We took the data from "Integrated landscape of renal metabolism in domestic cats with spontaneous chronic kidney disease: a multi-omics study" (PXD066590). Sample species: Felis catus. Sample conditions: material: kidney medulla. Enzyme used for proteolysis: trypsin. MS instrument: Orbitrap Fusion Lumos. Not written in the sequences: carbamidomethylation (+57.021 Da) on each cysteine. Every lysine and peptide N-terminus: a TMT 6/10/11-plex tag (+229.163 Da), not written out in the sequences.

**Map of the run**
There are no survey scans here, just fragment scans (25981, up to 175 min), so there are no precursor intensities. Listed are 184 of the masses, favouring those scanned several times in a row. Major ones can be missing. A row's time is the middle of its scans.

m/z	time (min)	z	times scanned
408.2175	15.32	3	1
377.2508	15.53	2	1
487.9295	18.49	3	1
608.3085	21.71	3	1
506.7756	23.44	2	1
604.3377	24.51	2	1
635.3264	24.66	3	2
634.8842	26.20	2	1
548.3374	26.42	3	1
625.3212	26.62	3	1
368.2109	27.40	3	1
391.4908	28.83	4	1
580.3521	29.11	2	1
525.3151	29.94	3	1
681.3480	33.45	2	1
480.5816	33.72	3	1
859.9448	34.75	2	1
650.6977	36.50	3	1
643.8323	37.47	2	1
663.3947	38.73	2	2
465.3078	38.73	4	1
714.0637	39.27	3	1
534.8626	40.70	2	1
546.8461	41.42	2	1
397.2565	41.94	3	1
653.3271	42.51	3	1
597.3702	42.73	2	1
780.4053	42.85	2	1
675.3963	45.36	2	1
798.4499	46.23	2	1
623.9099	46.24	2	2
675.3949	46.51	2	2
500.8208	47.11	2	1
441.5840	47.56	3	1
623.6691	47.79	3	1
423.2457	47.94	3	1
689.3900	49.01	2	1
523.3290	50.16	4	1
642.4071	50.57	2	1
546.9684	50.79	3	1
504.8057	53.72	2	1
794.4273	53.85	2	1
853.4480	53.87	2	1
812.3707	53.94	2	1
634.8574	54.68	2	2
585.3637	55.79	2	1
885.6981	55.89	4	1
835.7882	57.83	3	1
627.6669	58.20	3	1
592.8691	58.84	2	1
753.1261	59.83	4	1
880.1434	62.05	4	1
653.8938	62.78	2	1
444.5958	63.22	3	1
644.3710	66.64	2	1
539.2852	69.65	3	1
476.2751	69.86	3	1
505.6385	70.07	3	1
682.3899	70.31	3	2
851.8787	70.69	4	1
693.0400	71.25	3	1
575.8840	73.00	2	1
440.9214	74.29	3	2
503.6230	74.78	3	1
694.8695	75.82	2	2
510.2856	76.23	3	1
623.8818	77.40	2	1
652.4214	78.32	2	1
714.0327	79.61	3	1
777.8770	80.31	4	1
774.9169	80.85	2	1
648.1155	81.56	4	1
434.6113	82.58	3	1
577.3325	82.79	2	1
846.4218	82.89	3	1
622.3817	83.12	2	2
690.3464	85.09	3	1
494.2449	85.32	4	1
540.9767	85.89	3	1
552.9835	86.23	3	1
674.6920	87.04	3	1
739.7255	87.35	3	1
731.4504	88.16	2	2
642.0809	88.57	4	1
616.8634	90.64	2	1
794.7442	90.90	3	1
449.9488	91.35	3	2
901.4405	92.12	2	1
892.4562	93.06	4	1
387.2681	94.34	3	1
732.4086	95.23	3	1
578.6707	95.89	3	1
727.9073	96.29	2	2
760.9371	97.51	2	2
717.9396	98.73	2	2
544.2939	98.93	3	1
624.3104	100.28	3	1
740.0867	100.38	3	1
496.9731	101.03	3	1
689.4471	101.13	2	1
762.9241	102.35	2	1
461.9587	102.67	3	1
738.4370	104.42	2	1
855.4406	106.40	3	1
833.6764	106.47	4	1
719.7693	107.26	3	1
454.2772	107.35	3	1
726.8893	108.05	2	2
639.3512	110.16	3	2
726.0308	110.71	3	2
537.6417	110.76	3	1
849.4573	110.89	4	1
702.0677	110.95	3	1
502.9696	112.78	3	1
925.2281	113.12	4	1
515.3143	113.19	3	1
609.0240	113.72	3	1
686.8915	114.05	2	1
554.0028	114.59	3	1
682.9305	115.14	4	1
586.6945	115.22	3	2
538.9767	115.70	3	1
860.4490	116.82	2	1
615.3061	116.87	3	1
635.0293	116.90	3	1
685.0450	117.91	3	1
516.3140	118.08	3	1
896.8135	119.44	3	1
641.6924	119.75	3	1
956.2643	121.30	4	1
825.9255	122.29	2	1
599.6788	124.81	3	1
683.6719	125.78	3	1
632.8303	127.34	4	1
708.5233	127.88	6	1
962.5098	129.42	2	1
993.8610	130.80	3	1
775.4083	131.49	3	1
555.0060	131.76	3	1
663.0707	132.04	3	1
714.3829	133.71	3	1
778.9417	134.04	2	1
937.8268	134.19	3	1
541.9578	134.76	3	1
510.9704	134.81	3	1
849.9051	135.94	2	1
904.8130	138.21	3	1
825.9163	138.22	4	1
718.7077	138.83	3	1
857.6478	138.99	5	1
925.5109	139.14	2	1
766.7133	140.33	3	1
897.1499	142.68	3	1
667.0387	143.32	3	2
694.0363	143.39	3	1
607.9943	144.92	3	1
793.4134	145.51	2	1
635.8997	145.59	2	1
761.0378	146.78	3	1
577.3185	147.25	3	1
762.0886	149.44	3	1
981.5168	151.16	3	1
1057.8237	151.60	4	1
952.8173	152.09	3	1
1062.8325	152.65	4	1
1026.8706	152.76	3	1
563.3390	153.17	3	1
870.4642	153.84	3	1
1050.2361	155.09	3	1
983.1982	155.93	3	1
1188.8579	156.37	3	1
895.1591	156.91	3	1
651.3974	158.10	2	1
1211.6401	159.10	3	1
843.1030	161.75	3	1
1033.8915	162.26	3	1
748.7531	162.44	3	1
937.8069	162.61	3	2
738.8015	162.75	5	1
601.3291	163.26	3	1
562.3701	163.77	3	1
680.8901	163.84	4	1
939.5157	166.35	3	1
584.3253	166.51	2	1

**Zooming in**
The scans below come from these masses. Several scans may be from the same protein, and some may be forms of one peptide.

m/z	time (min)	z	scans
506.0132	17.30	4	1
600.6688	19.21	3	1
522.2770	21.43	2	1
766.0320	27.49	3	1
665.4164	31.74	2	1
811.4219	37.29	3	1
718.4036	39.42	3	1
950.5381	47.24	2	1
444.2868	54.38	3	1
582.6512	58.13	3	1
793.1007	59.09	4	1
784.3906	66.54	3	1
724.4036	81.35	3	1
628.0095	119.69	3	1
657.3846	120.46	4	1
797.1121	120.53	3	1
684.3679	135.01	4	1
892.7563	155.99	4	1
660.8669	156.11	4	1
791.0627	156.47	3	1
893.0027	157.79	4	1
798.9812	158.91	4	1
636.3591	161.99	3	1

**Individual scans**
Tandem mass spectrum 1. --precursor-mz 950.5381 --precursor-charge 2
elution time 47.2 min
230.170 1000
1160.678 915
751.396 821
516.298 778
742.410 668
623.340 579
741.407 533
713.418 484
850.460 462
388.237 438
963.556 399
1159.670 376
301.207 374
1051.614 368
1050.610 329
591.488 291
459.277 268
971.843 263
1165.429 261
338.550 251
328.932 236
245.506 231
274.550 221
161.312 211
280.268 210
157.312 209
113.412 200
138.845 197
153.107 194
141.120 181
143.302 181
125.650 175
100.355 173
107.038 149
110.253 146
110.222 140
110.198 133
Peak annotations: 623.340 -> y3 +SCK, 751.396 -> y4 +Q, 850.460 -> y5 +V, 963.556 -> y6 +L, 1159.670 -> y8 +PV, 301.207 -> b1 +A, 388.237 -> b2 +S, 459.277 -> b3 +A, 516.298 -> b4 +G, 741.407 -> b6 +PQ, 1050.610 -> b9 +PVL, 713.418 -> a6, 230.170 -> cleaved tag, 1051.614 -> b9 M+1
Best match: ASAGPQPVLVQSCK
Confidence: very strong, 99%
Other possibilities: nothing close
Source protein: Talin 1 (TLN1, A0ABI7X3T2)

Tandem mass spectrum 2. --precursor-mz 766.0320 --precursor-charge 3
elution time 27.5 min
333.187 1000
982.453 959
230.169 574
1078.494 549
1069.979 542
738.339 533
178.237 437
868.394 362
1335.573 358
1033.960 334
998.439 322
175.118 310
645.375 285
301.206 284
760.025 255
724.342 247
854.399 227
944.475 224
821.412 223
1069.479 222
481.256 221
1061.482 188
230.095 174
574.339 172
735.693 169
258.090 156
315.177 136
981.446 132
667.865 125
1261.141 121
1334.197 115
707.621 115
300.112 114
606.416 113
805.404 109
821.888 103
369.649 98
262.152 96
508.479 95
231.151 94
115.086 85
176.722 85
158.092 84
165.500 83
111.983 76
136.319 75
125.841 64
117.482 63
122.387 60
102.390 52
Peak annotations: 175.118 -> y1 +R, 262.152 -> y2 +S, 333.187 -> y3 +A, 821.412 -> y7, 981.446 -> y8 +C, 1078.494 -> y9 +P, 1335.573 -> y11 +PC, 998.439 -> y17++, 301.206 -> b1 +A, 574.339 -> b4 +TAT, 645.375 -> b5 +A, 805.404 -> b6 +C, 481.256 -> b7++ +R, 738.339 -> b11++, 868.394 -> b13++ +PY, 982.453 -> b15++ +ID, 1061.482 -> b17++ +AS, 158.092 -> y1-NH3, 315.177 -> y3-H2O, 944.475 -> b7-NH3, 760.025 -> precursor-H2O+++, 230.095 -> PC-CO internal, 258.090 -> PC internal, 230.169 -> cleaved tag
Best match: ATATACRPCPCPYIDASR
Confidence: very strong, 99%
Other possibilities: nothing close
Source protein: Heparan sulfate proteoglycan 2 (HSPG2, A0ABI8AJX6)

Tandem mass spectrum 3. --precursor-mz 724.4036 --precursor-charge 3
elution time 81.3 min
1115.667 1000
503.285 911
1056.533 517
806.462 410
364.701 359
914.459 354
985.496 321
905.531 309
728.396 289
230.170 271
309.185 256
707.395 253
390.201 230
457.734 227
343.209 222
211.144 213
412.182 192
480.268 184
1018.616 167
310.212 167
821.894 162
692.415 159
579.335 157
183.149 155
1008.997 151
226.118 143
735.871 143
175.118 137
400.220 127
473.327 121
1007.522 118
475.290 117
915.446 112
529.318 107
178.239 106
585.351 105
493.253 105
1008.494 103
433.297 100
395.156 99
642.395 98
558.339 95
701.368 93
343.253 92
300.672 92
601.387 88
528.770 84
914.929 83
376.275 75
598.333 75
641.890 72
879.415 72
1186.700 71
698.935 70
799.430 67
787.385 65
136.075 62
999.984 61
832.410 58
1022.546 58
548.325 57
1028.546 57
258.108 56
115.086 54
Peak annotations: 175.118 -> y1 +R, 343.209 -> y3 +PA, 480.268 -> y4 +H, 579.335 -> y5 +V, 707.395 -> y6 +Q, 806.462 -> y7 +V, 905.531 -> y8 +V, 1018.616 -> y9 +L, 1115.667 -> y10 +P, 558.339 -> y10++, 1186.700 -> y11 +A, 390.201 -> b1 +C, 503.285 -> b2 +L, 728.396 -> b4 +PQ, 799.430 -> b5 +A, 914.459 -> b6 +D, 985.496 -> b7 +A, 1056.533 -> b8 +A, 475.290 -> a2, 183.149 -> LP-CO internal, 211.144 -> LP internal, 226.118 -> PQ internal, 258.108 -> ADA internal, 310.212 -> PLV internal, 412.182 -> PQAD internal, 230.170 -> cleaved tag
Best match: CLPQADAAPLVVQVHPAR
Confidence: very strong, 99%
Other possibilities: nothing close
Source protein: Heparan sulfate proteoglycan 2 (HSPG2, A0ABI8AJX6)

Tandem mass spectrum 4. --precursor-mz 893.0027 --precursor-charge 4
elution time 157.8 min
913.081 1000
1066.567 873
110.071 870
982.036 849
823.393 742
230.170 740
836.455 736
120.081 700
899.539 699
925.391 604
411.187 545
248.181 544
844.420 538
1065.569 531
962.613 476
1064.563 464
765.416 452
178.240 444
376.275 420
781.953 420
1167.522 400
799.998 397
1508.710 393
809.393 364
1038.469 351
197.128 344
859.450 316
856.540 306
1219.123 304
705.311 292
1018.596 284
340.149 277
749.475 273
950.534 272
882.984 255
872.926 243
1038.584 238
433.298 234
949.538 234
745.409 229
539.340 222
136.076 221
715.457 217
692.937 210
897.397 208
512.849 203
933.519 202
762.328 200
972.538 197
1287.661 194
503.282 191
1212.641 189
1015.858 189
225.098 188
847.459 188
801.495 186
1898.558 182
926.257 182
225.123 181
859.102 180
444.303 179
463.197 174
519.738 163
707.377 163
Peak annotations: 376.275 -> y1 +K, 715.457 -> y4 +PEL, 899.539 -> y6 +PS, 692.937 -> y8++ +QK, 749.475 -> y9++ +L, 799.998 -> y10++ +T, 856.540 -> y11++ +L, 913.081 -> y12++ +L, 962.613 -> y13++ +V, 801.495 -> y17+++, 705.311 -> b4, 762.328 -> b5 +G, 925.391 -> b6 +Y, 1038.469 -> b7 +L, 1167.522 -> b8 +E, 1508.710 -> b11 +LLD, 823.393 -> b12++ +H, 872.926 -> b13++ +V, 897.397 -> a6, 411.187 -> PSPE internal, 110.071 -> immonium H, 136.076 -> immonium Y, 230.170 -> cleaved tag
Best match: ECAN[Deamidated]GYLELLDHVLLTLQKPSPELK
Confidence: strong, 95%
Other possibilities: nothing close
Source protein: Talin 1 (TLN1, A0ABI7X3T2)

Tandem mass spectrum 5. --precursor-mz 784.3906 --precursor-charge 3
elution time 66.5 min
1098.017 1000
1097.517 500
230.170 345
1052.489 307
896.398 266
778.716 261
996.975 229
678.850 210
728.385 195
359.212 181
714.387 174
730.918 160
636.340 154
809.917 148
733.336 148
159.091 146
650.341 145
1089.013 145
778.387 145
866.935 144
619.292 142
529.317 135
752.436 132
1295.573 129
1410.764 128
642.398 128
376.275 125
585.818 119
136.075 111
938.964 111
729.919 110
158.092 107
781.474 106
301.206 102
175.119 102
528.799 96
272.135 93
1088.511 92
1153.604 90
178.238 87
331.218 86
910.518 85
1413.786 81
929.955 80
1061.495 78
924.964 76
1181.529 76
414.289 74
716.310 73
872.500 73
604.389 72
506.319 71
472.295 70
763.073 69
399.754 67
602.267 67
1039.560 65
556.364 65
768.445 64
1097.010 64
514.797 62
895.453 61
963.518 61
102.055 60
Peak annotations: 175.119 -> y1 +R, 619.292 -> y6, 733.336 -> y7 +N, 896.398 -> y8 +Y, 1052.489 -> y10 +GV, 1181.529 -> y11 +E, 1295.573 -> y12 +N, 996.975 -> y18++, 359.212 -> b1 +E, 472.295 -> b2 +L, 529.317 -> b3 +G, 642.398 -> b4 +L, 399.754 -> b5++ +R, 528.799 -> b7++ +EE, 585.818 -> b8++ +N, 650.341 -> b9++ +E, 678.850 -> b10++ +G, 728.385 -> b11++ +V, 809.917 -> b12++ +Y, 866.935 -> b13++ +N, 895.453 -> b14++ +G, 938.964 -> b15++ +S, 158.092 -> y1-NH3, 272.135 -> y3-NH3, 602.267 -> y6-NH3, 716.310 -> y7-NH3, 781.474 -> b5-NH3, 910.518 -> b6-NH3, 1039.560 -> b7-NH3, 1153.604 -> b8-NH3, 929.955 -> b15-H2O++, 331.218 -> a1, 778.387 -> precursor-H2O+++, 778.716 -> precursor-NH3+++, 102.055 -> immonium E, 136.075 -> immonium Y, 159.091 -> immonium W, 230.170 -> cleaved tag
Best match: ELGLREENEGVYNGSWGGR
Confidence: very strong, 99%
Other possibilities: nothing close
Source protein: aldehyde dehydrogenase (NAD(+)) (ALDH7A1, A0ABI7ZXA3)

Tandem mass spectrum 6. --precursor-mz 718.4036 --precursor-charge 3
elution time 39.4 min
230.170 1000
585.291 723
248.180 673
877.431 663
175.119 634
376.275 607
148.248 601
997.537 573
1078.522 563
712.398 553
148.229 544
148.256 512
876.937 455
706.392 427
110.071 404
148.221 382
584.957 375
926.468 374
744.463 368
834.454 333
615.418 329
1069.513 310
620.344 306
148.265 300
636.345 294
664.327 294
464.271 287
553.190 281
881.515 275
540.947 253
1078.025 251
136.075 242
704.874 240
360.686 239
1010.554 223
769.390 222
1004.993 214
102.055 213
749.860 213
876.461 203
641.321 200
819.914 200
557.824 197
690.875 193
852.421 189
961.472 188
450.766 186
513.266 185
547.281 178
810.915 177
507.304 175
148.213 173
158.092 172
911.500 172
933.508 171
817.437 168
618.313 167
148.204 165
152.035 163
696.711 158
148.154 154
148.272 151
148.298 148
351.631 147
Peak annotations: 175.119 -> y1 +R, 615.418 -> y5, 744.463 -> y6 +E, 881.515 -> y7 +H, 1010.554 -> y8 +E, 911.500 -> y15++, 507.304 -> b7++, 636.345 -> b9++ +EE, 704.874 -> b10++ +H, 769.390 -> b11++ +E, 819.914 -> b12++ +T, 876.461 -> b13++ +L, 158.092 -> y1-NH3, 810.915 -> b12-H2O++, 712.398 -> precursor-NH3+++, 102.055 -> immonium E, 110.071 -> immonium H, 230.170 -> cleaved tag
Best match: TLREQGVEEHETLLLR via the M+1 peak
Confidence: very strong, 99%
Other possibilities: nothing close
Source protein: Talin 1 (TLN1, A0ABI7X3T2)

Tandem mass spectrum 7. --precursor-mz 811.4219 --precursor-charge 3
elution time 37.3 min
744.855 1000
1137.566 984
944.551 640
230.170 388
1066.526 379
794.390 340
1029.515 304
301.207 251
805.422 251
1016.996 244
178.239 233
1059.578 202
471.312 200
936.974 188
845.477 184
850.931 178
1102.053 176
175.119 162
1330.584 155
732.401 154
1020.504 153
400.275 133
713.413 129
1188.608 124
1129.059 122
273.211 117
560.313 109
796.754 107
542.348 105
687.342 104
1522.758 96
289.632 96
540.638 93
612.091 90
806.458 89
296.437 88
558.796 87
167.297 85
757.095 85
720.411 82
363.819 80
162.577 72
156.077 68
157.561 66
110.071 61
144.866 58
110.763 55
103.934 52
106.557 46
Peak annotations: 175.119 -> y1 +R, 560.313 -> y5, 732.401 -> y7 +AT, 845.477 -> y8 +I, 944.551 -> y9 +V, 1059.578 -> y10 +D, 1016.996 -> y19++, 1066.526 -> y20++ +V, 301.207 -> b1 +A, 400.275 -> b2 +V, 471.312 -> b3 +A, 542.348 -> b4 +A, 713.413 -> b6 +GN, 558.796 -> b9++ +SCR, 687.342 -> b11++ +QE, 744.855 -> b12++ +D, 794.390 -> b13++ +V, 850.931 -> b14++ +I, 936.974 -> b16++ +AT, 1029.515 -> b18++ +AN, 1020.504 -> b18-H2O++, 273.211 -> a1, 805.422 -> precursor-H2O+++, 230.170 -> cleaved tag
Best match: AVAAGNSCRQEDVIATANLSR
Confidence: very strong, 99%
Other possibilities: nothing close
Source protein: Talin 1 (TLN1, A0ABI7X3T2)

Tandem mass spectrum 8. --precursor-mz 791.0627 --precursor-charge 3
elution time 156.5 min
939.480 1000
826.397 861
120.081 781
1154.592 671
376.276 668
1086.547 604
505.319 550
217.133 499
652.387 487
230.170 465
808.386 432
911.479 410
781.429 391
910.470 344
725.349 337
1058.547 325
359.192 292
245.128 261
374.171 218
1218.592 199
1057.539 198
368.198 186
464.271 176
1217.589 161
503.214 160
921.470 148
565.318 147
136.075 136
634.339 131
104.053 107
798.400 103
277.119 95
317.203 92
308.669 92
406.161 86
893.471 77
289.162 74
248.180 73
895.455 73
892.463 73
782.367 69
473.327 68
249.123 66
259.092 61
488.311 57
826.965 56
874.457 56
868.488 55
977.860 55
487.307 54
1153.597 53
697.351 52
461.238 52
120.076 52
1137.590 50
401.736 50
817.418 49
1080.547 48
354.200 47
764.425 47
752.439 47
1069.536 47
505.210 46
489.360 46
Peak annotations: 376.276 -> y1 +K, 505.319 -> y2 +E, 652.387 -> y3 +F, 781.429 -> y4 +E, 910.470 -> y5 +E, 1057.539 -> y6 +F, 1154.592 -> y7 +P, 317.203 -> b1 +S, 464.271 -> b2 +F, 565.318 -> b3 +T, 725.349 -> b4 +C, 826.397 -> b5 +T, 939.480 -> b6 +L, 1086.547 -> b7 +F, 1217.589 -> b8 +M, 487.307 -> y2-H2O, 892.463 -> y5-H2O, 808.386 -> b5-H2O, 921.470 -> b6-H2O, 697.351 -> a4, 798.400 -> a5, 1058.547 -> a7, 217.133 -> PF-CO internal, 245.128 -> PF internal, 249.123 -> FT internal, 259.092 -> EE internal, 277.119 -> FE internal, 374.171 -> PFE internal, 406.161 -> FEE internal, 503.214 -> PFEE internal, 505.210 -> MPFE internal, 104.053 -> immonium M, 120.081 -> immonium F, 230.170 -> cleaved tag, 893.471 -> y5-H2O M+1, 1218.592 -> b8 M+1
Best match: SFTCTLFMPFEEFEK
Confidence: very strong, 99%
Other possibilities: nothing close
Source protein: Kynurenine 3-monooxygenase (KMO, A0ABI7WF44)

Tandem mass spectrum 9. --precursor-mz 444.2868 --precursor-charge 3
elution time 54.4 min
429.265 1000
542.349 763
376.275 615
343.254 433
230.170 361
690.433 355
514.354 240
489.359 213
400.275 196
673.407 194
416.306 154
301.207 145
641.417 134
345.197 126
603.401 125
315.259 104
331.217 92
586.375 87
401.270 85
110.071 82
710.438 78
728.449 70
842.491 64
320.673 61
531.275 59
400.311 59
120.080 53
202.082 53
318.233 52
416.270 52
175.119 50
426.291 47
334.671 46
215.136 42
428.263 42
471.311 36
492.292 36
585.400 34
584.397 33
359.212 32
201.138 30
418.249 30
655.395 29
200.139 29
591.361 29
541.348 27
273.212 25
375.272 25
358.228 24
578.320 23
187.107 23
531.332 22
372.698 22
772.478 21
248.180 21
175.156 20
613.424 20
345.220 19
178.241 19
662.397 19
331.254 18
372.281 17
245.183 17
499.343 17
Peak annotations: 376.275 -> y1 +K, 489.359 -> y2 +L, 245.183 -> y2++, 603.401 -> y3 +N, 690.433 -> y4 +S, 301.207 -> b1 +A, 429.265 -> b2 +Q, 542.349 -> b3 +I, 641.417 -> b4 +V, 728.449 -> b5 +S, 842.491 -> b6 +N, 586.375 -> y3-NH3, 673.407 -> y4-NH3, 772.478 -> y5-NH3, 710.438 -> b5-H2O, 273.212 -> a1, 401.270 -> a2, 514.354 -> a3, 613.424 -> a4, 187.107 -> VS internal, 202.082 -> SN internal, 230.170 -> cleaved tag
Best match: AQIVSNLK
Confidence: very strong, 99%
Other possibilities: nothing close
Source protein: Talin 1 (TLN1, A0ABI7X3T2)

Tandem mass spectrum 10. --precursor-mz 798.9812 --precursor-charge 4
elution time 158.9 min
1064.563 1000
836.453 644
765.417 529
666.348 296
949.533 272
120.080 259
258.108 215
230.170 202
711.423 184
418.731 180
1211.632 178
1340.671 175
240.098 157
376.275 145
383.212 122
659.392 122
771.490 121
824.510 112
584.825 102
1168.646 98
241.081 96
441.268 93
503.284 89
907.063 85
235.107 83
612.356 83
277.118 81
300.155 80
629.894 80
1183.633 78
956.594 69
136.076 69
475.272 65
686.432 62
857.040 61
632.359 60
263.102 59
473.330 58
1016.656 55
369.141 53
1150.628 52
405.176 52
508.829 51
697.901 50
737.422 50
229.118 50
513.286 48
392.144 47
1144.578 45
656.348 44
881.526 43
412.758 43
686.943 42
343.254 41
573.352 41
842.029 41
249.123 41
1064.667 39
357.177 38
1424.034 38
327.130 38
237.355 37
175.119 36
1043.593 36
Peak annotations: 376.275 -> y1 +K, 659.392 -> y4 +PAD, 1016.656 -> y5 +K, 508.829 -> y5++, 573.352 -> y6++ +E, 629.894 -> y7++ +L, 686.432 -> y8++ +I, 771.490 -> y10++ +GL, 907.063 -> y13++ +TIG, 956.594 -> y14++ +V, 513.286 -> b3 +APD, 612.356 -> b4 +V, 711.423 -> b5 +V, 824.510 -> b6 +I, 881.526 -> b7 +G, 1168.646 -> b10 +ADT, 1150.628 -> b10-H2O, 230.170 -> cleaved tag
Best match: APDVVIGADTIVTIGGLILEKPADK
Confidence: very strong, 99%
Other possibilities: nothing close
Source protein: Acetylserotonin O-methyltransferase like (ASMTL, A0ABI7VV65)

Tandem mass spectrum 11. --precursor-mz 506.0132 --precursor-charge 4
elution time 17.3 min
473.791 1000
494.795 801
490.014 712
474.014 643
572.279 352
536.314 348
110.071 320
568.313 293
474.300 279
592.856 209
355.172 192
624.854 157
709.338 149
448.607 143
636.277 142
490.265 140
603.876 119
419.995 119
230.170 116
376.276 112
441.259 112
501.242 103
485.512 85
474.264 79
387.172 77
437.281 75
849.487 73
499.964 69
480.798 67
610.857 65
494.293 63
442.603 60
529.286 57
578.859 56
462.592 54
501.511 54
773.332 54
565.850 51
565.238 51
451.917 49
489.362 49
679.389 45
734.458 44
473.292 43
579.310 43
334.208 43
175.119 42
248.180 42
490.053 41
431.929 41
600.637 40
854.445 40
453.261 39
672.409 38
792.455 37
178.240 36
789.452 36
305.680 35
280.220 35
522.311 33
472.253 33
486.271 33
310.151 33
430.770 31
Peak annotations: 175.119 -> y1 +R, 565.238 -> y4 +ENM[Oxidation], 636.277 -> y5 +A, 773.332 -> y6 +H, 387.172 -> y6++, 437.281 -> b4++, 494.795 -> b5++ +D, 568.313 -> b6++ +M[Oxidation], 624.854 -> b7++ +I, 462.592 -> b8+++ +H, 486.271 -> b9+++ +A, 529.286 -> b10+++ +E, 501.242 -> y4-CH4SO, 572.279 -> y5-CH4SO, 709.338 -> y6-CH4SO, 355.172 -> y6-CH4SO++, 490.014 -> precursor-CH4SO++++, 501.511 -> precursor-H2O++++, 110.071 -> immonium H, 230.170 -> cleaved tag, 490.265 -> precursor-CH4SO++++ M+1
Best match: KTANDM[Oxidation]IHAENM[Oxidation]R
Confidence: very strong, 99%
Other possibilities: nothing close
Source protein: FERM domain-containing protein (MSN, A0ABI7X2K5)

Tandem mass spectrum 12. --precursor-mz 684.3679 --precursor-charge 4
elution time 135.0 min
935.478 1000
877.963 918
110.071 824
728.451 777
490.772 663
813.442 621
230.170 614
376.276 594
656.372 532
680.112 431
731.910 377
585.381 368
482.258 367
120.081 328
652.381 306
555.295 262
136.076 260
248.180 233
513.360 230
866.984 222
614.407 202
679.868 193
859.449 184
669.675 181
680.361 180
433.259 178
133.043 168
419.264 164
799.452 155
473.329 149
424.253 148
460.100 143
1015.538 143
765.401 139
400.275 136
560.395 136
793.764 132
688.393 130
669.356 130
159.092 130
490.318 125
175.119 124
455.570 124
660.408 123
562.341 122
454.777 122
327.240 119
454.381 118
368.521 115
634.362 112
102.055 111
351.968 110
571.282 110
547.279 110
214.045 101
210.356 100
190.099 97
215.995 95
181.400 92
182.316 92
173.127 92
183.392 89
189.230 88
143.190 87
Peak annotations: 376.276 -> y1 +K, 634.362 -> y3 +EE, 765.401 -> y4 +M, 688.393 -> y9++, 731.910 -> y10++ +S, 813.442 -> y11++ +Y, 877.963 -> y12++ +E, 935.478 -> y13++ +D, 669.675 -> y14+++ +H, 400.275 -> b2 +IG, 513.360 -> b3 +I, 614.407 -> b4 +T, 728.451 -> b5 +N, 433.259 -> b6++ +H, 490.772 -> b7++ +D, 555.295 -> b8++ +E, 424.253 -> b6-H2O++, 482.258 -> b7-NH3++, 679.868 -> precursor-H2O++++, 680.112 -> precursor-NH3++++, 102.055 -> immonium E, 110.071 -> immonium H, 136.076 -> immonium Y, 230.170 -> cleaved tag, 680.361 -> precursor-NH3++++ M+1
Best match: IGITNHDEYSLVRELMEEK
Confidence: very strong, 99%
Other possibilities: nothing close
Source protein: Talin 1 (TLN1, A0ABI7X3T2)

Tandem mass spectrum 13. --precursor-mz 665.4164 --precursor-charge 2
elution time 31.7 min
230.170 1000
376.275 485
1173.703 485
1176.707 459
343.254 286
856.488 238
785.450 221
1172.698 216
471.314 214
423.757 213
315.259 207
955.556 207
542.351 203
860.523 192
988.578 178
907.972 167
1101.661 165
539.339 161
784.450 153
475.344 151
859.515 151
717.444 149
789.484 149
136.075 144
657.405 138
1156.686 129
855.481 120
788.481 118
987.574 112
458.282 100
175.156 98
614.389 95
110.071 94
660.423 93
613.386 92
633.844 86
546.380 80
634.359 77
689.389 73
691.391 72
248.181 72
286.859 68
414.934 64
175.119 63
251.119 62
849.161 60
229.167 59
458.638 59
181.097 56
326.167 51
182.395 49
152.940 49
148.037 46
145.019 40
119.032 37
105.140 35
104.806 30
Peak annotations: 376.275 -> y1 +K, 475.344 -> y2 +V, 546.380 -> y3 +A, 660.423 -> y4 +N, 717.444 -> y5 +G, 788.481 -> y6 +A, 859.515 -> y7 +A, 987.574 -> y8 +Q, 343.254 -> b1 +L, 471.314 -> b2 +Q, 542.351 -> b3 +A, 613.386 -> b4 +A, 784.450 -> b6 +GN, 855.481 -> b7 +A, 315.259 -> a1, 230.170 -> cleaved tag
Best match: LQAAGNAVK
Confidence: very strong, 99%
Other possibilities: nothing close
Source protein: Talin 1 (TLN1, A0ABI7X3T2)

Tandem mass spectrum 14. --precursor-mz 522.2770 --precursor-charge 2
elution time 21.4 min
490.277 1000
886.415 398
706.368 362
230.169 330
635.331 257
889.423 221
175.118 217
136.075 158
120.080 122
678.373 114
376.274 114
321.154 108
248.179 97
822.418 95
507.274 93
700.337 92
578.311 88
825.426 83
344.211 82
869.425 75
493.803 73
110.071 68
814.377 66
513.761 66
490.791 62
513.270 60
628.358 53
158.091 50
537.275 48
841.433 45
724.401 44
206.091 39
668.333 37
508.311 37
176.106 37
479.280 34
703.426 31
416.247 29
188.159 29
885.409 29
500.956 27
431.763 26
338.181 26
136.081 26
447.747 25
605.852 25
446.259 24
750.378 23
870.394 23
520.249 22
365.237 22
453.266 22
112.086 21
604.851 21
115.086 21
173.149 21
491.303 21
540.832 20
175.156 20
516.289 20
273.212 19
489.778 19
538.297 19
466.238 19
Peak annotations: 175.118 -> y1 +R, 338.181 -> y2 +Y, 466.238 -> y4 +GA, 537.275 -> y5 +A, 700.337 -> y6 +Y, 344.211 -> b1 +N, 507.274 -> b2 +Y, 578.311 -> b3 +A, 635.331 -> b4 +G, 706.368 -> b5 +A, 869.425 -> b6 +Y, 158.091 -> y1-NH3, 321.154 -> y2-NH3, 520.249 -> y5-NH3, 479.280 -> a2, 678.373 -> a5, 841.433 -> a6, 513.270 -> precursor-H2O++, 513.761 -> precursor-NH3++, 112.086 -> immonium R-NH3, 136.075 -> immonium Y, 230.169 -> cleaved tag
Best match: NYAGAYR
Confidence: very strong, 99%
Other possibilities: nothing close
Source protein: Rhodanese domain-containing protein (TSTD1, A0ABI7YFH6)

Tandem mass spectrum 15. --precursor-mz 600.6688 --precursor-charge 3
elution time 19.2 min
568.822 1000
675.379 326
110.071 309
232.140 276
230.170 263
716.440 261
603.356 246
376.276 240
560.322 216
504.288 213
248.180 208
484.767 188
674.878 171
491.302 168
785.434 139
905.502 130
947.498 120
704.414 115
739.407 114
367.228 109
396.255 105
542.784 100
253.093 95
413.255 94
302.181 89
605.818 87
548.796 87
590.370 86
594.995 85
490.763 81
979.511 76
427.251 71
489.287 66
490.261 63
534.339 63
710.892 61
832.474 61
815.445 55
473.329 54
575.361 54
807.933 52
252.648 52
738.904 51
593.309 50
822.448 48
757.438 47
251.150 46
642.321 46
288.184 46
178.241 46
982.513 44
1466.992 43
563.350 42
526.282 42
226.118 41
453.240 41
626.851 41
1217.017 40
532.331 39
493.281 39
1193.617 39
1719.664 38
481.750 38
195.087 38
Peak annotations: 376.276 -> y1 +K, 491.302 -> y2 +D, 590.370 -> y3 +V, 704.414 -> y4 +N, 832.474 -> y5 +Q, 947.498 -> y6 +D, 542.784 -> y7++ +H, 367.228 -> b1 +H, 504.288 -> b2 +H, 252.648 -> b2++, 603.356 -> b3 +V, 302.181 -> b3++, 716.440 -> b4 +L, 427.251 -> b5++ +H, 484.767 -> b6++ +D, 548.796 -> b7++ +Q, 605.818 -> b8++ +N, 815.445 -> y5-NH3, 575.361 -> a3, 594.995 -> precursor-NH3+++, 110.071 -> immonium H, 230.170 -> cleaved tag
Best match: HHVLHDQNVDK
Confidence: very strong, 99%
Other possibilities: nothing close
Source protein: 2-oxoglutarate dehydrogenase complex component E1 (OGDH, A0ABI7XT75)

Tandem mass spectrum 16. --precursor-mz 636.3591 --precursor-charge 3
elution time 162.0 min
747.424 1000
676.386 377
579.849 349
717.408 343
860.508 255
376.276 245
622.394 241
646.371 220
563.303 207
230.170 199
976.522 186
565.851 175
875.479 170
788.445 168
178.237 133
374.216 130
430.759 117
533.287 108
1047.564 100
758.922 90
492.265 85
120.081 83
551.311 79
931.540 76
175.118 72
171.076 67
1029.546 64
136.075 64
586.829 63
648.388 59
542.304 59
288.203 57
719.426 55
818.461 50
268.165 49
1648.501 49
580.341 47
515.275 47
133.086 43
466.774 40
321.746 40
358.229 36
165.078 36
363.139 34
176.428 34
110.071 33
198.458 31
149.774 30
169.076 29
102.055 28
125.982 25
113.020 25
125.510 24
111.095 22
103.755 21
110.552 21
Peak annotations: 175.118 -> y1 +R, 288.203 -> y2 +I, 533.287 -> y4 +MN, 646.371 -> y5 +L, 717.408 -> y6 +A, 788.445 -> y7 +A, 875.479 -> y8 +S, 976.522 -> y9 +T, 1047.564 -> y10 +A, 492.265 -> b2 +FD, 563.303 -> b3 +A, 676.386 -> b4 +L, 747.424 -> b5 +A, 860.508 -> b6 +L, 931.540 -> b7 +A, 1029.546 -> y10-H2O, 515.275 -> y10-H2O++, 648.388 -> a4, 719.426 -> a5, 120.081 -> immonium F, 230.170 -> cleaved tag
Best match: FDALALATSAALMNIR
Confidence: very strong, 99%
Other possibilities: nothing close
Source protein: UDP-N-acetylglucosamine 2-epimerase domain-containing protein (GNE, A0ABI7WWR0)

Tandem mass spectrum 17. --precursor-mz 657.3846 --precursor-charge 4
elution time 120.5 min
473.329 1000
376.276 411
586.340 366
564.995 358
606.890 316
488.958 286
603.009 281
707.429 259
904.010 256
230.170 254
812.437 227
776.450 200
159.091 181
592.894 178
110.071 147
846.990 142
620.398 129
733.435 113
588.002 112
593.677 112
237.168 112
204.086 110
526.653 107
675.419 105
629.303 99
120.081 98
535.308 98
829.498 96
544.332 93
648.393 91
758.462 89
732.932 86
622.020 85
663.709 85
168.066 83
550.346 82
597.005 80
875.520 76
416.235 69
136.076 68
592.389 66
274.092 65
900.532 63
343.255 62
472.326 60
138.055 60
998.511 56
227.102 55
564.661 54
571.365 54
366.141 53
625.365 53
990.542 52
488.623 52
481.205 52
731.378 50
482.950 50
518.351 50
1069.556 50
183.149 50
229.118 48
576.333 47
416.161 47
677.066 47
Peak annotations: 376.276 -> y1 +K, 473.329 -> y2 +P, 237.168 -> y2++, 620.398 -> y3 +F, 707.429 -> y4 +S, 343.255 -> b1 +I, 571.365 -> b3 +ID, 550.346 -> b6++ +KNG, 606.890 -> b7++ +I, 675.419 -> b8++ +H, 732.932 -> b9++ +D, 488.958 -> b9+++, 526.653 -> b10+++ +L, 846.990 -> b11++ +D, 564.995 -> b11+++, 904.010 -> b12++ +N, 603.009 -> b12+++, 229.118 -> ID internal, 481.205 -> HDLD internal, 110.071 -> immonium H, 120.081 -> immonium F, 230.170 -> cleaved tag, 733.435 -> b9++ M+1
Best match: IIDKNGIHDLDNISFPK
Confidence: very strong, 99%
Other possibilities: nothing close
Source protein: Proteasome subunit beta (PSMB2, A0A2D0UJY9)

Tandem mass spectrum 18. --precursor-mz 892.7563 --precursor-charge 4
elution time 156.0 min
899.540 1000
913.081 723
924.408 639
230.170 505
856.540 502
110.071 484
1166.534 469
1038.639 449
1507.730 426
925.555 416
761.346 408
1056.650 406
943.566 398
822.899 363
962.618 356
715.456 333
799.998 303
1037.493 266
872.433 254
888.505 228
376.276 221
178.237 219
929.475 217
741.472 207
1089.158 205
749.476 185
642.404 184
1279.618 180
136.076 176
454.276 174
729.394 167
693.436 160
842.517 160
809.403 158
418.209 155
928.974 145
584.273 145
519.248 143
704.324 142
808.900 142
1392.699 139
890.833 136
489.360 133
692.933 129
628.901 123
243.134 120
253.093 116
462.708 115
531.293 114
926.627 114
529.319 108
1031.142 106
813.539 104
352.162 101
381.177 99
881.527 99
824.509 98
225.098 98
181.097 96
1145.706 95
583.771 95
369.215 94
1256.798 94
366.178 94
Relative to scan 4, the neutral mass is about 0.99 Da lighter. The peaks in common include that scan's y4, y6, y8++, y9++, y10++, y11++, y12++ and y13++. Moved by the same mass: that scan's b4 to 704.324, b5 to 761.346, b6 to 924.408, b7 to 1037.493, b8 to 1166.534.
Peak annotations: 376.276 -> y1 +K, 489.360 -> y2 +L, 715.456 -> y4 +PE, 899.540 -> y6 +PS, 1256.798 -> y7 +K, 628.901 -> y7++, 692.933 -> y8++ +Q, 749.476 -> y9++ +L, 799.998 -> y10++ +T, 856.540 -> y11++ +L, 913.081 -> y12++ +L, 962.618 -> y13++ +V, 1031.142 -> y14++ +H, 519.248 -> b2 +EC, 704.324 -> b4 +AN, 761.346 -> b5 +G, 924.408 -> b6 +Y, 1037.493 -> b7 +L, 1166.534 -> b8 +E, 1279.618 -> b9 +L, 1392.699 -> b10 +L, 1507.730 -> b11 +D, 822.899 -> b12++ +H, 872.433 -> b13++ +V, 928.974 -> b14++ +L, 881.527 -> y6-H2O, 888.505 -> precursor-NH3++++, 225.098 -> DH-CO internal, 243.134 -> LE internal, 253.093 -> DH internal, 352.162 -> DHV internal, 366.178 -> LDH internal, 110.071 -> immonium H, 136.076 -> immonium Y, 230.170 -> cleaved tag, 693.436 -> y8++ M+1, 929.475 -> b14++ M+1
Best match: ECANGYLELLDHVLLTLQKPSPELK
Confidence: very strong, 99%
Other possibilities: nothing close
Source protein: Talin 1 (TLN1, A0ABI7X3T2)

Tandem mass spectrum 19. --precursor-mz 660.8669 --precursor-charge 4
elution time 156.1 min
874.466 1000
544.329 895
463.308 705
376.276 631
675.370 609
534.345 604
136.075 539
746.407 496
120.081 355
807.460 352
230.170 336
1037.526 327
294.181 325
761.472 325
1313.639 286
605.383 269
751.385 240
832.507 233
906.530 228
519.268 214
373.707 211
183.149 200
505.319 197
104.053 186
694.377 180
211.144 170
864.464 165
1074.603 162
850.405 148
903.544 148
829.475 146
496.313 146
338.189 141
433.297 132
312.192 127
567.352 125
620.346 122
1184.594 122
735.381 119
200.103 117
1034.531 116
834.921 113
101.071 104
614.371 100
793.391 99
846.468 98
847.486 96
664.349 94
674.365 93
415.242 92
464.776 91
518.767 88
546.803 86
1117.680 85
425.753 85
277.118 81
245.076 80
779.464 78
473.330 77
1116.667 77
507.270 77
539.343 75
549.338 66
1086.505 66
Peak annotations: 376.276 -> y1 +K, 463.308 -> y2 +S, 534.345 -> y3 +A, 605.383 -> y4 +A, 761.472 -> y6 +VG, 832.507 -> y7 +A, 903.544 -> y8 +A, 1117.680 -> y10 +TL, 544.329 -> b3 +VSQ, 675.370 -> b4 +M, 746.407 -> b5 +A, 874.466 -> b6 +Q, 1037.526 -> b7 +Y, 1184.594 -> b8 +F, 1313.639 -> b9 +E, 846.468 -> a6, 183.149 -> PL-CO internal, 200.103 -> AQ internal, 211.144 -> PL internal, 277.118 -> FE internal, 294.181 -> PLT-H2O internal, 312.192 -> PLT internal, 496.313 -> PLTLA internal, 567.352 -> PLTLAA internal, 101.071 -> immonium Q, 104.053 -> immonium M, 120.081 -> immonium F, 136.075 -> immonium Y, 230.170 -> cleaved tag
Best match: VSQMAQYFEPLTLAAVGAASK
Confidence: very strong, 99%
Other possibilities: nothing close
Source protein: Talin 1 (TLN1, A0ABI7X3T2)

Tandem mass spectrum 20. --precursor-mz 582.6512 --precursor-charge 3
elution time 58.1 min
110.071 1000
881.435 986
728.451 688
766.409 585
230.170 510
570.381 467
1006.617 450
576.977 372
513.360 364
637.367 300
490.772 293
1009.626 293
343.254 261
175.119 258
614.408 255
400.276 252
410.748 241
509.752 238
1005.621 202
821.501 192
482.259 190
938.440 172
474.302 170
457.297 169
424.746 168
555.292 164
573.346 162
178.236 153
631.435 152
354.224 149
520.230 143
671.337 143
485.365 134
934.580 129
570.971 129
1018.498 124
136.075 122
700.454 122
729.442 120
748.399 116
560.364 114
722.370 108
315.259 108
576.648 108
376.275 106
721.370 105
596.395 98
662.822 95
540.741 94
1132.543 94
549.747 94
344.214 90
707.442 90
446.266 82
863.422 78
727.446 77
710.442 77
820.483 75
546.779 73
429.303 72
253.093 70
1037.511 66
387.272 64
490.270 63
Relative to scan 12, the neutral mass is about 988.51 Da lighter. Shared peaks include scan 12's b2, b3, b4, b5, b7++ and b8++.
Peak annotations: 175.119 -> y1 +R, 387.272 -> y3 +LV, 474.302 -> y4 +S, 637.367 -> y5 +Y, 766.409 -> y6 +E, 881.435 -> y7 +D, 1018.498 -> y8 +H, 509.752 -> y8++, 1132.543 -> y9 +N, 343.254 -> b1 +I, 400.276 -> b2 +G, 513.360 -> b3 +I, 614.408 -> b4 +T, 728.451 -> b5 +N, 490.772 -> b7++ +HD, 555.292 -> b8++ +E, 748.399 -> y6-H2O, 863.422 -> y7-H2O, 596.395 -> b4-H2O, 710.442 -> b5-H2O, 424.746 -> b6-NH3++, 482.259 -> b7-NH3++, 546.779 -> b8-NH3++, 671.337 -> b10-H2O++, 315.259 -> a1, 485.365 -> a3, 700.454 -> a5, 576.648 -> precursor-H2O+++, 576.977 -> precursor-NH3+++, 253.093 -> HD internal, 110.071 -> immonium H, 136.075 -> immonium Y, 230.170 -> cleaved tag
Best match: IGITNHDEYSLVR
Confidence: very strong, 99%
Other possibilities: nothing close
Source protein: Talin 1 (TLN1, A0ABI7X3T2)

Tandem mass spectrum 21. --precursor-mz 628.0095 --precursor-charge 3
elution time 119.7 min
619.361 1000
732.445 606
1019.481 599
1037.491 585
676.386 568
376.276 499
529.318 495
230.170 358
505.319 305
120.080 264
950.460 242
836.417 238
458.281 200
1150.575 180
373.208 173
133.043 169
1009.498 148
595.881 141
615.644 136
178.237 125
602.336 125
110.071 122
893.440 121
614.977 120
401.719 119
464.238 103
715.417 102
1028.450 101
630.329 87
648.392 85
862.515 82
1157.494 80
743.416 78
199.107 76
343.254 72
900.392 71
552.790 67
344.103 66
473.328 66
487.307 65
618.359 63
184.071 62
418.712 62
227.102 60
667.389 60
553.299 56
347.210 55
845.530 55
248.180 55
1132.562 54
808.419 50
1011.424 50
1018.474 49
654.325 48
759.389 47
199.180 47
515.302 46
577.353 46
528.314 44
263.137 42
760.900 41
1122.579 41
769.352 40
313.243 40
Peak annotations: 376.276 -> y1 +K, 505.319 -> y2 +E, 619.361 -> y3 +N, 732.445 -> y4 +I, 845.530 -> y5 +I, 343.254 -> b1 +I, 458.281 -> b2 +D, 529.318 -> b3 +A, 676.386 -> b4 +F, 836.417 -> b5 +C, 893.440 -> b6 +G, 950.460 -> b7 +G, 1037.491 -> b8 +S, 1150.575 -> b9 +I, 487.307 -> y2-H2O, 602.336 -> y3-NH3, 715.417 -> y4-NH3, 1019.481 -> b8-H2O, 1132.562 -> b9-H2O, 648.392 -> a4, 808.419 -> a5, 1009.498 -> a8, 1122.579 -> a9, 120.080 -> immonium F, 133.043 -> immonium C(cam), 230.170 -> cleaved tag
Best match: IDAFCGGSIINEK
Confidence: very strong, 99%
Other possibilities: nothing close
Source protein: Coagulation factor IX (F9, Q6SA95)

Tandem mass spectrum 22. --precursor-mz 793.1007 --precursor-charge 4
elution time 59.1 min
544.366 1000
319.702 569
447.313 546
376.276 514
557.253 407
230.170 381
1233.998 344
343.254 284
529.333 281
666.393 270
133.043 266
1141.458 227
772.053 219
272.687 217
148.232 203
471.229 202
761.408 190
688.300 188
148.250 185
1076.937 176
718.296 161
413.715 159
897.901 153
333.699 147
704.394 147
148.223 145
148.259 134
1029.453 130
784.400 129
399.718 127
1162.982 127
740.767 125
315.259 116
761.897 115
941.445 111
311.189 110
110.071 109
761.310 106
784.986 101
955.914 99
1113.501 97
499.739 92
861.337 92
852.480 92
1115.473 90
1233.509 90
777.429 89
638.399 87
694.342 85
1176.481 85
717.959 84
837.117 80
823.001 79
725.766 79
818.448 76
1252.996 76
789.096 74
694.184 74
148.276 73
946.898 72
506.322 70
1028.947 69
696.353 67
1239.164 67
Peak annotations: 376.276 -> y1 +K, 447.313 -> y2 +A, 544.366 -> y3 +P, 272.687 -> y3++, 704.394 -> y4 +C, 897.901 -> y13++, 1028.947 -> y15++ +FD, 343.254 -> b1 +L, 529.333 -> b2 +W, 666.393 -> b3 +H, 333.699 -> b3++, 413.715 -> b4++ +C, 941.445 -> b5 +D, 471.229 -> b5++, 499.739 -> b6++ +G, 1113.501 -> b7 +D, 557.253 -> b7++, 688.300 -> b9++ +FD, 717.959 -> b15+++, 1176.481 -> b17++ +EA, 1233.509 -> b18++ +N, 946.898 -> y14-NH3++, 315.259 -> a1, 638.399 -> a3, 110.071 -> immonium H, 133.043 -> immonium C(cam), 230.170 -> cleaved tag, 718.296 -> b15+++ M+1, 1029.453 -> y15++ M+1
Best match: LWHCDGDFDCEDRTDEANCPAK
Confidence: very strong, 99%
Other possibilities: nothing close
Source protein: Heparan sulfate proteoglycan 2 (HSPG2, A0ABI8AJX6)

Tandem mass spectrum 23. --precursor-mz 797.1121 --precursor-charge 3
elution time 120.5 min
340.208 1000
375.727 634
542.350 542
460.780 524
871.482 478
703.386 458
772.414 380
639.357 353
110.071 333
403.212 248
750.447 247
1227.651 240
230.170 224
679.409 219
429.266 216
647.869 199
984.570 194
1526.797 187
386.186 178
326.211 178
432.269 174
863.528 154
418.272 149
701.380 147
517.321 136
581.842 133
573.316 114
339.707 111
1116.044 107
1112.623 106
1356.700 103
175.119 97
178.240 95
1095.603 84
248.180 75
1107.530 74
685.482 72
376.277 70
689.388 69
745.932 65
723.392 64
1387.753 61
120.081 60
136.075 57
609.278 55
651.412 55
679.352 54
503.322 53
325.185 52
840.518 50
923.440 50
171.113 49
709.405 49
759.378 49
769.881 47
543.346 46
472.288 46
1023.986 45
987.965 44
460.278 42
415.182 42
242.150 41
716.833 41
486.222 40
Peak annotations: 175.119 -> y1 +R, 403.212 -> y3 +PM, 573.316 -> y5 +GI, 701.380 -> y6 +Q, 772.414 -> y7 +A, 871.482 -> y8 +V, 984.570 -> y9 +I, 1112.623 -> y10 +Q, 1227.651 -> y11 +D, 1356.700 -> y12 +E, 1526.797 -> y14 +GL, 429.266 -> b2 +QA, 542.350 -> b3 +L, 679.409 -> b4 +H, 340.208 -> b4++, 750.447 -> b5 +A, 375.727 -> b5++, 863.528 -> b6 +I, 432.269 -> b6++, 460.780 -> b7++ +G, 517.321 -> b8++ +L, 581.842 -> b9++ +E, 639.357 -> b10++ +D, 703.386 -> b11++ +Q, 386.186 -> y3-NH3, 1095.603 -> y10-NH3, 1387.753 -> b11-H2O, 651.412 -> a4, 171.113 -> IG internal, 242.150 -> QI internal, 415.182 -> GLED internal, 486.222 -> LEDQ internal, 110.071 -> immonium H, 230.170 -> cleaved tag
Best match: QALHAIGLEDQIVAQGIPMR
Confidence: very strong, 99%
Other possibilities: nothing close
Source protein: Kynurenine 3-monooxygenase (KMO, A0ABI7WF44)

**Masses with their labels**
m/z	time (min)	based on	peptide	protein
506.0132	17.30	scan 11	KTANDM[Oxidation]IHAENM[Oxidation]R	MSN
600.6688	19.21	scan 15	HHVLHDQNVDK	OGDH
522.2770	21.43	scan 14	NYAGAYR	TSTD1
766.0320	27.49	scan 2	ATATACRPCPCPYIDASR	HSPG2
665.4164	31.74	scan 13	LQAAGNAVK	TLN1
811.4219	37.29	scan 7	AVAAGNSCRQEDVIATANLSR	TLN1
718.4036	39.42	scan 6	TLREQGVEEHETLLLR via the M+1 peak	TLN1
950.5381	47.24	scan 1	ASAGPQPVLVQSCK	TLN1
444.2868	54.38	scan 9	AQIVSNLK	TLN1
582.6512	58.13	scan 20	IGITNHDEYSLVR	TLN1
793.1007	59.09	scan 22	LWHCDGDFDCEDRTDEANCPAK	HSPG2
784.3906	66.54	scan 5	ELGLREENEGVYNGSWGGR	ALDH7A1
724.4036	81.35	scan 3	CLPQADAAPLVVQVHPAR	HSPG2
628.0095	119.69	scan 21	IDAFCGGSIINEK	F9
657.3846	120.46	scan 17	IIDKNGIHDLDNISFPK	PSMB2
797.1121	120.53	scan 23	QALHAIGLEDQIVAQGIPMR	KMO
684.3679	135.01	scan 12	IGITNHDEYSLVRELMEEK	TLN1
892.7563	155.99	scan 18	ECANGYLELLDHVLLTLQKPSPELK	TLN1
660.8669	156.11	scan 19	VSQMAQYFEPLTLAAVGAASK	TLN1
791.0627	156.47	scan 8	SFTCTLFMPFEEFEK	KMO
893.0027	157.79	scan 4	ECAN[Deamidated]GYLELLDHVLLTLQKPSPELK	TLN1
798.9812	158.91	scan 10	APDVVIGADTIVTIGGLILEKPADK	ASMTL
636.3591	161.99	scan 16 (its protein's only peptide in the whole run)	FDALALATSAALMNIR	GNE (rests on one peptide)

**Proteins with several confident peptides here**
- Scans 1, 4, 6, 7, 9, 12, 13, 18, 19 and 20: 9 peptides of Talin 1 (TLN1, A0ABI7X3T2). These scans cover residues 119-137, 179-194, 944-957, 1299-1306, 1731-1751, 2189-2209, 2242-2266 and 2456-2464 of its 2541 residues.
- Scans 2, 3 and 22: 3 peptides of Heparan sulfate proteoglycan 2 (HSPG2, A0ABI8AJX6). These scans cover residues 358-379, 823-840 and 1685-1702 of its 4418 residues.
- Scans 8 and 23: 2 peptides of Kynurenine 3-monooxygenase (KMO, A0ABI7WF44). These scans cover residues 64-83 and 232-246 of its 477 residues.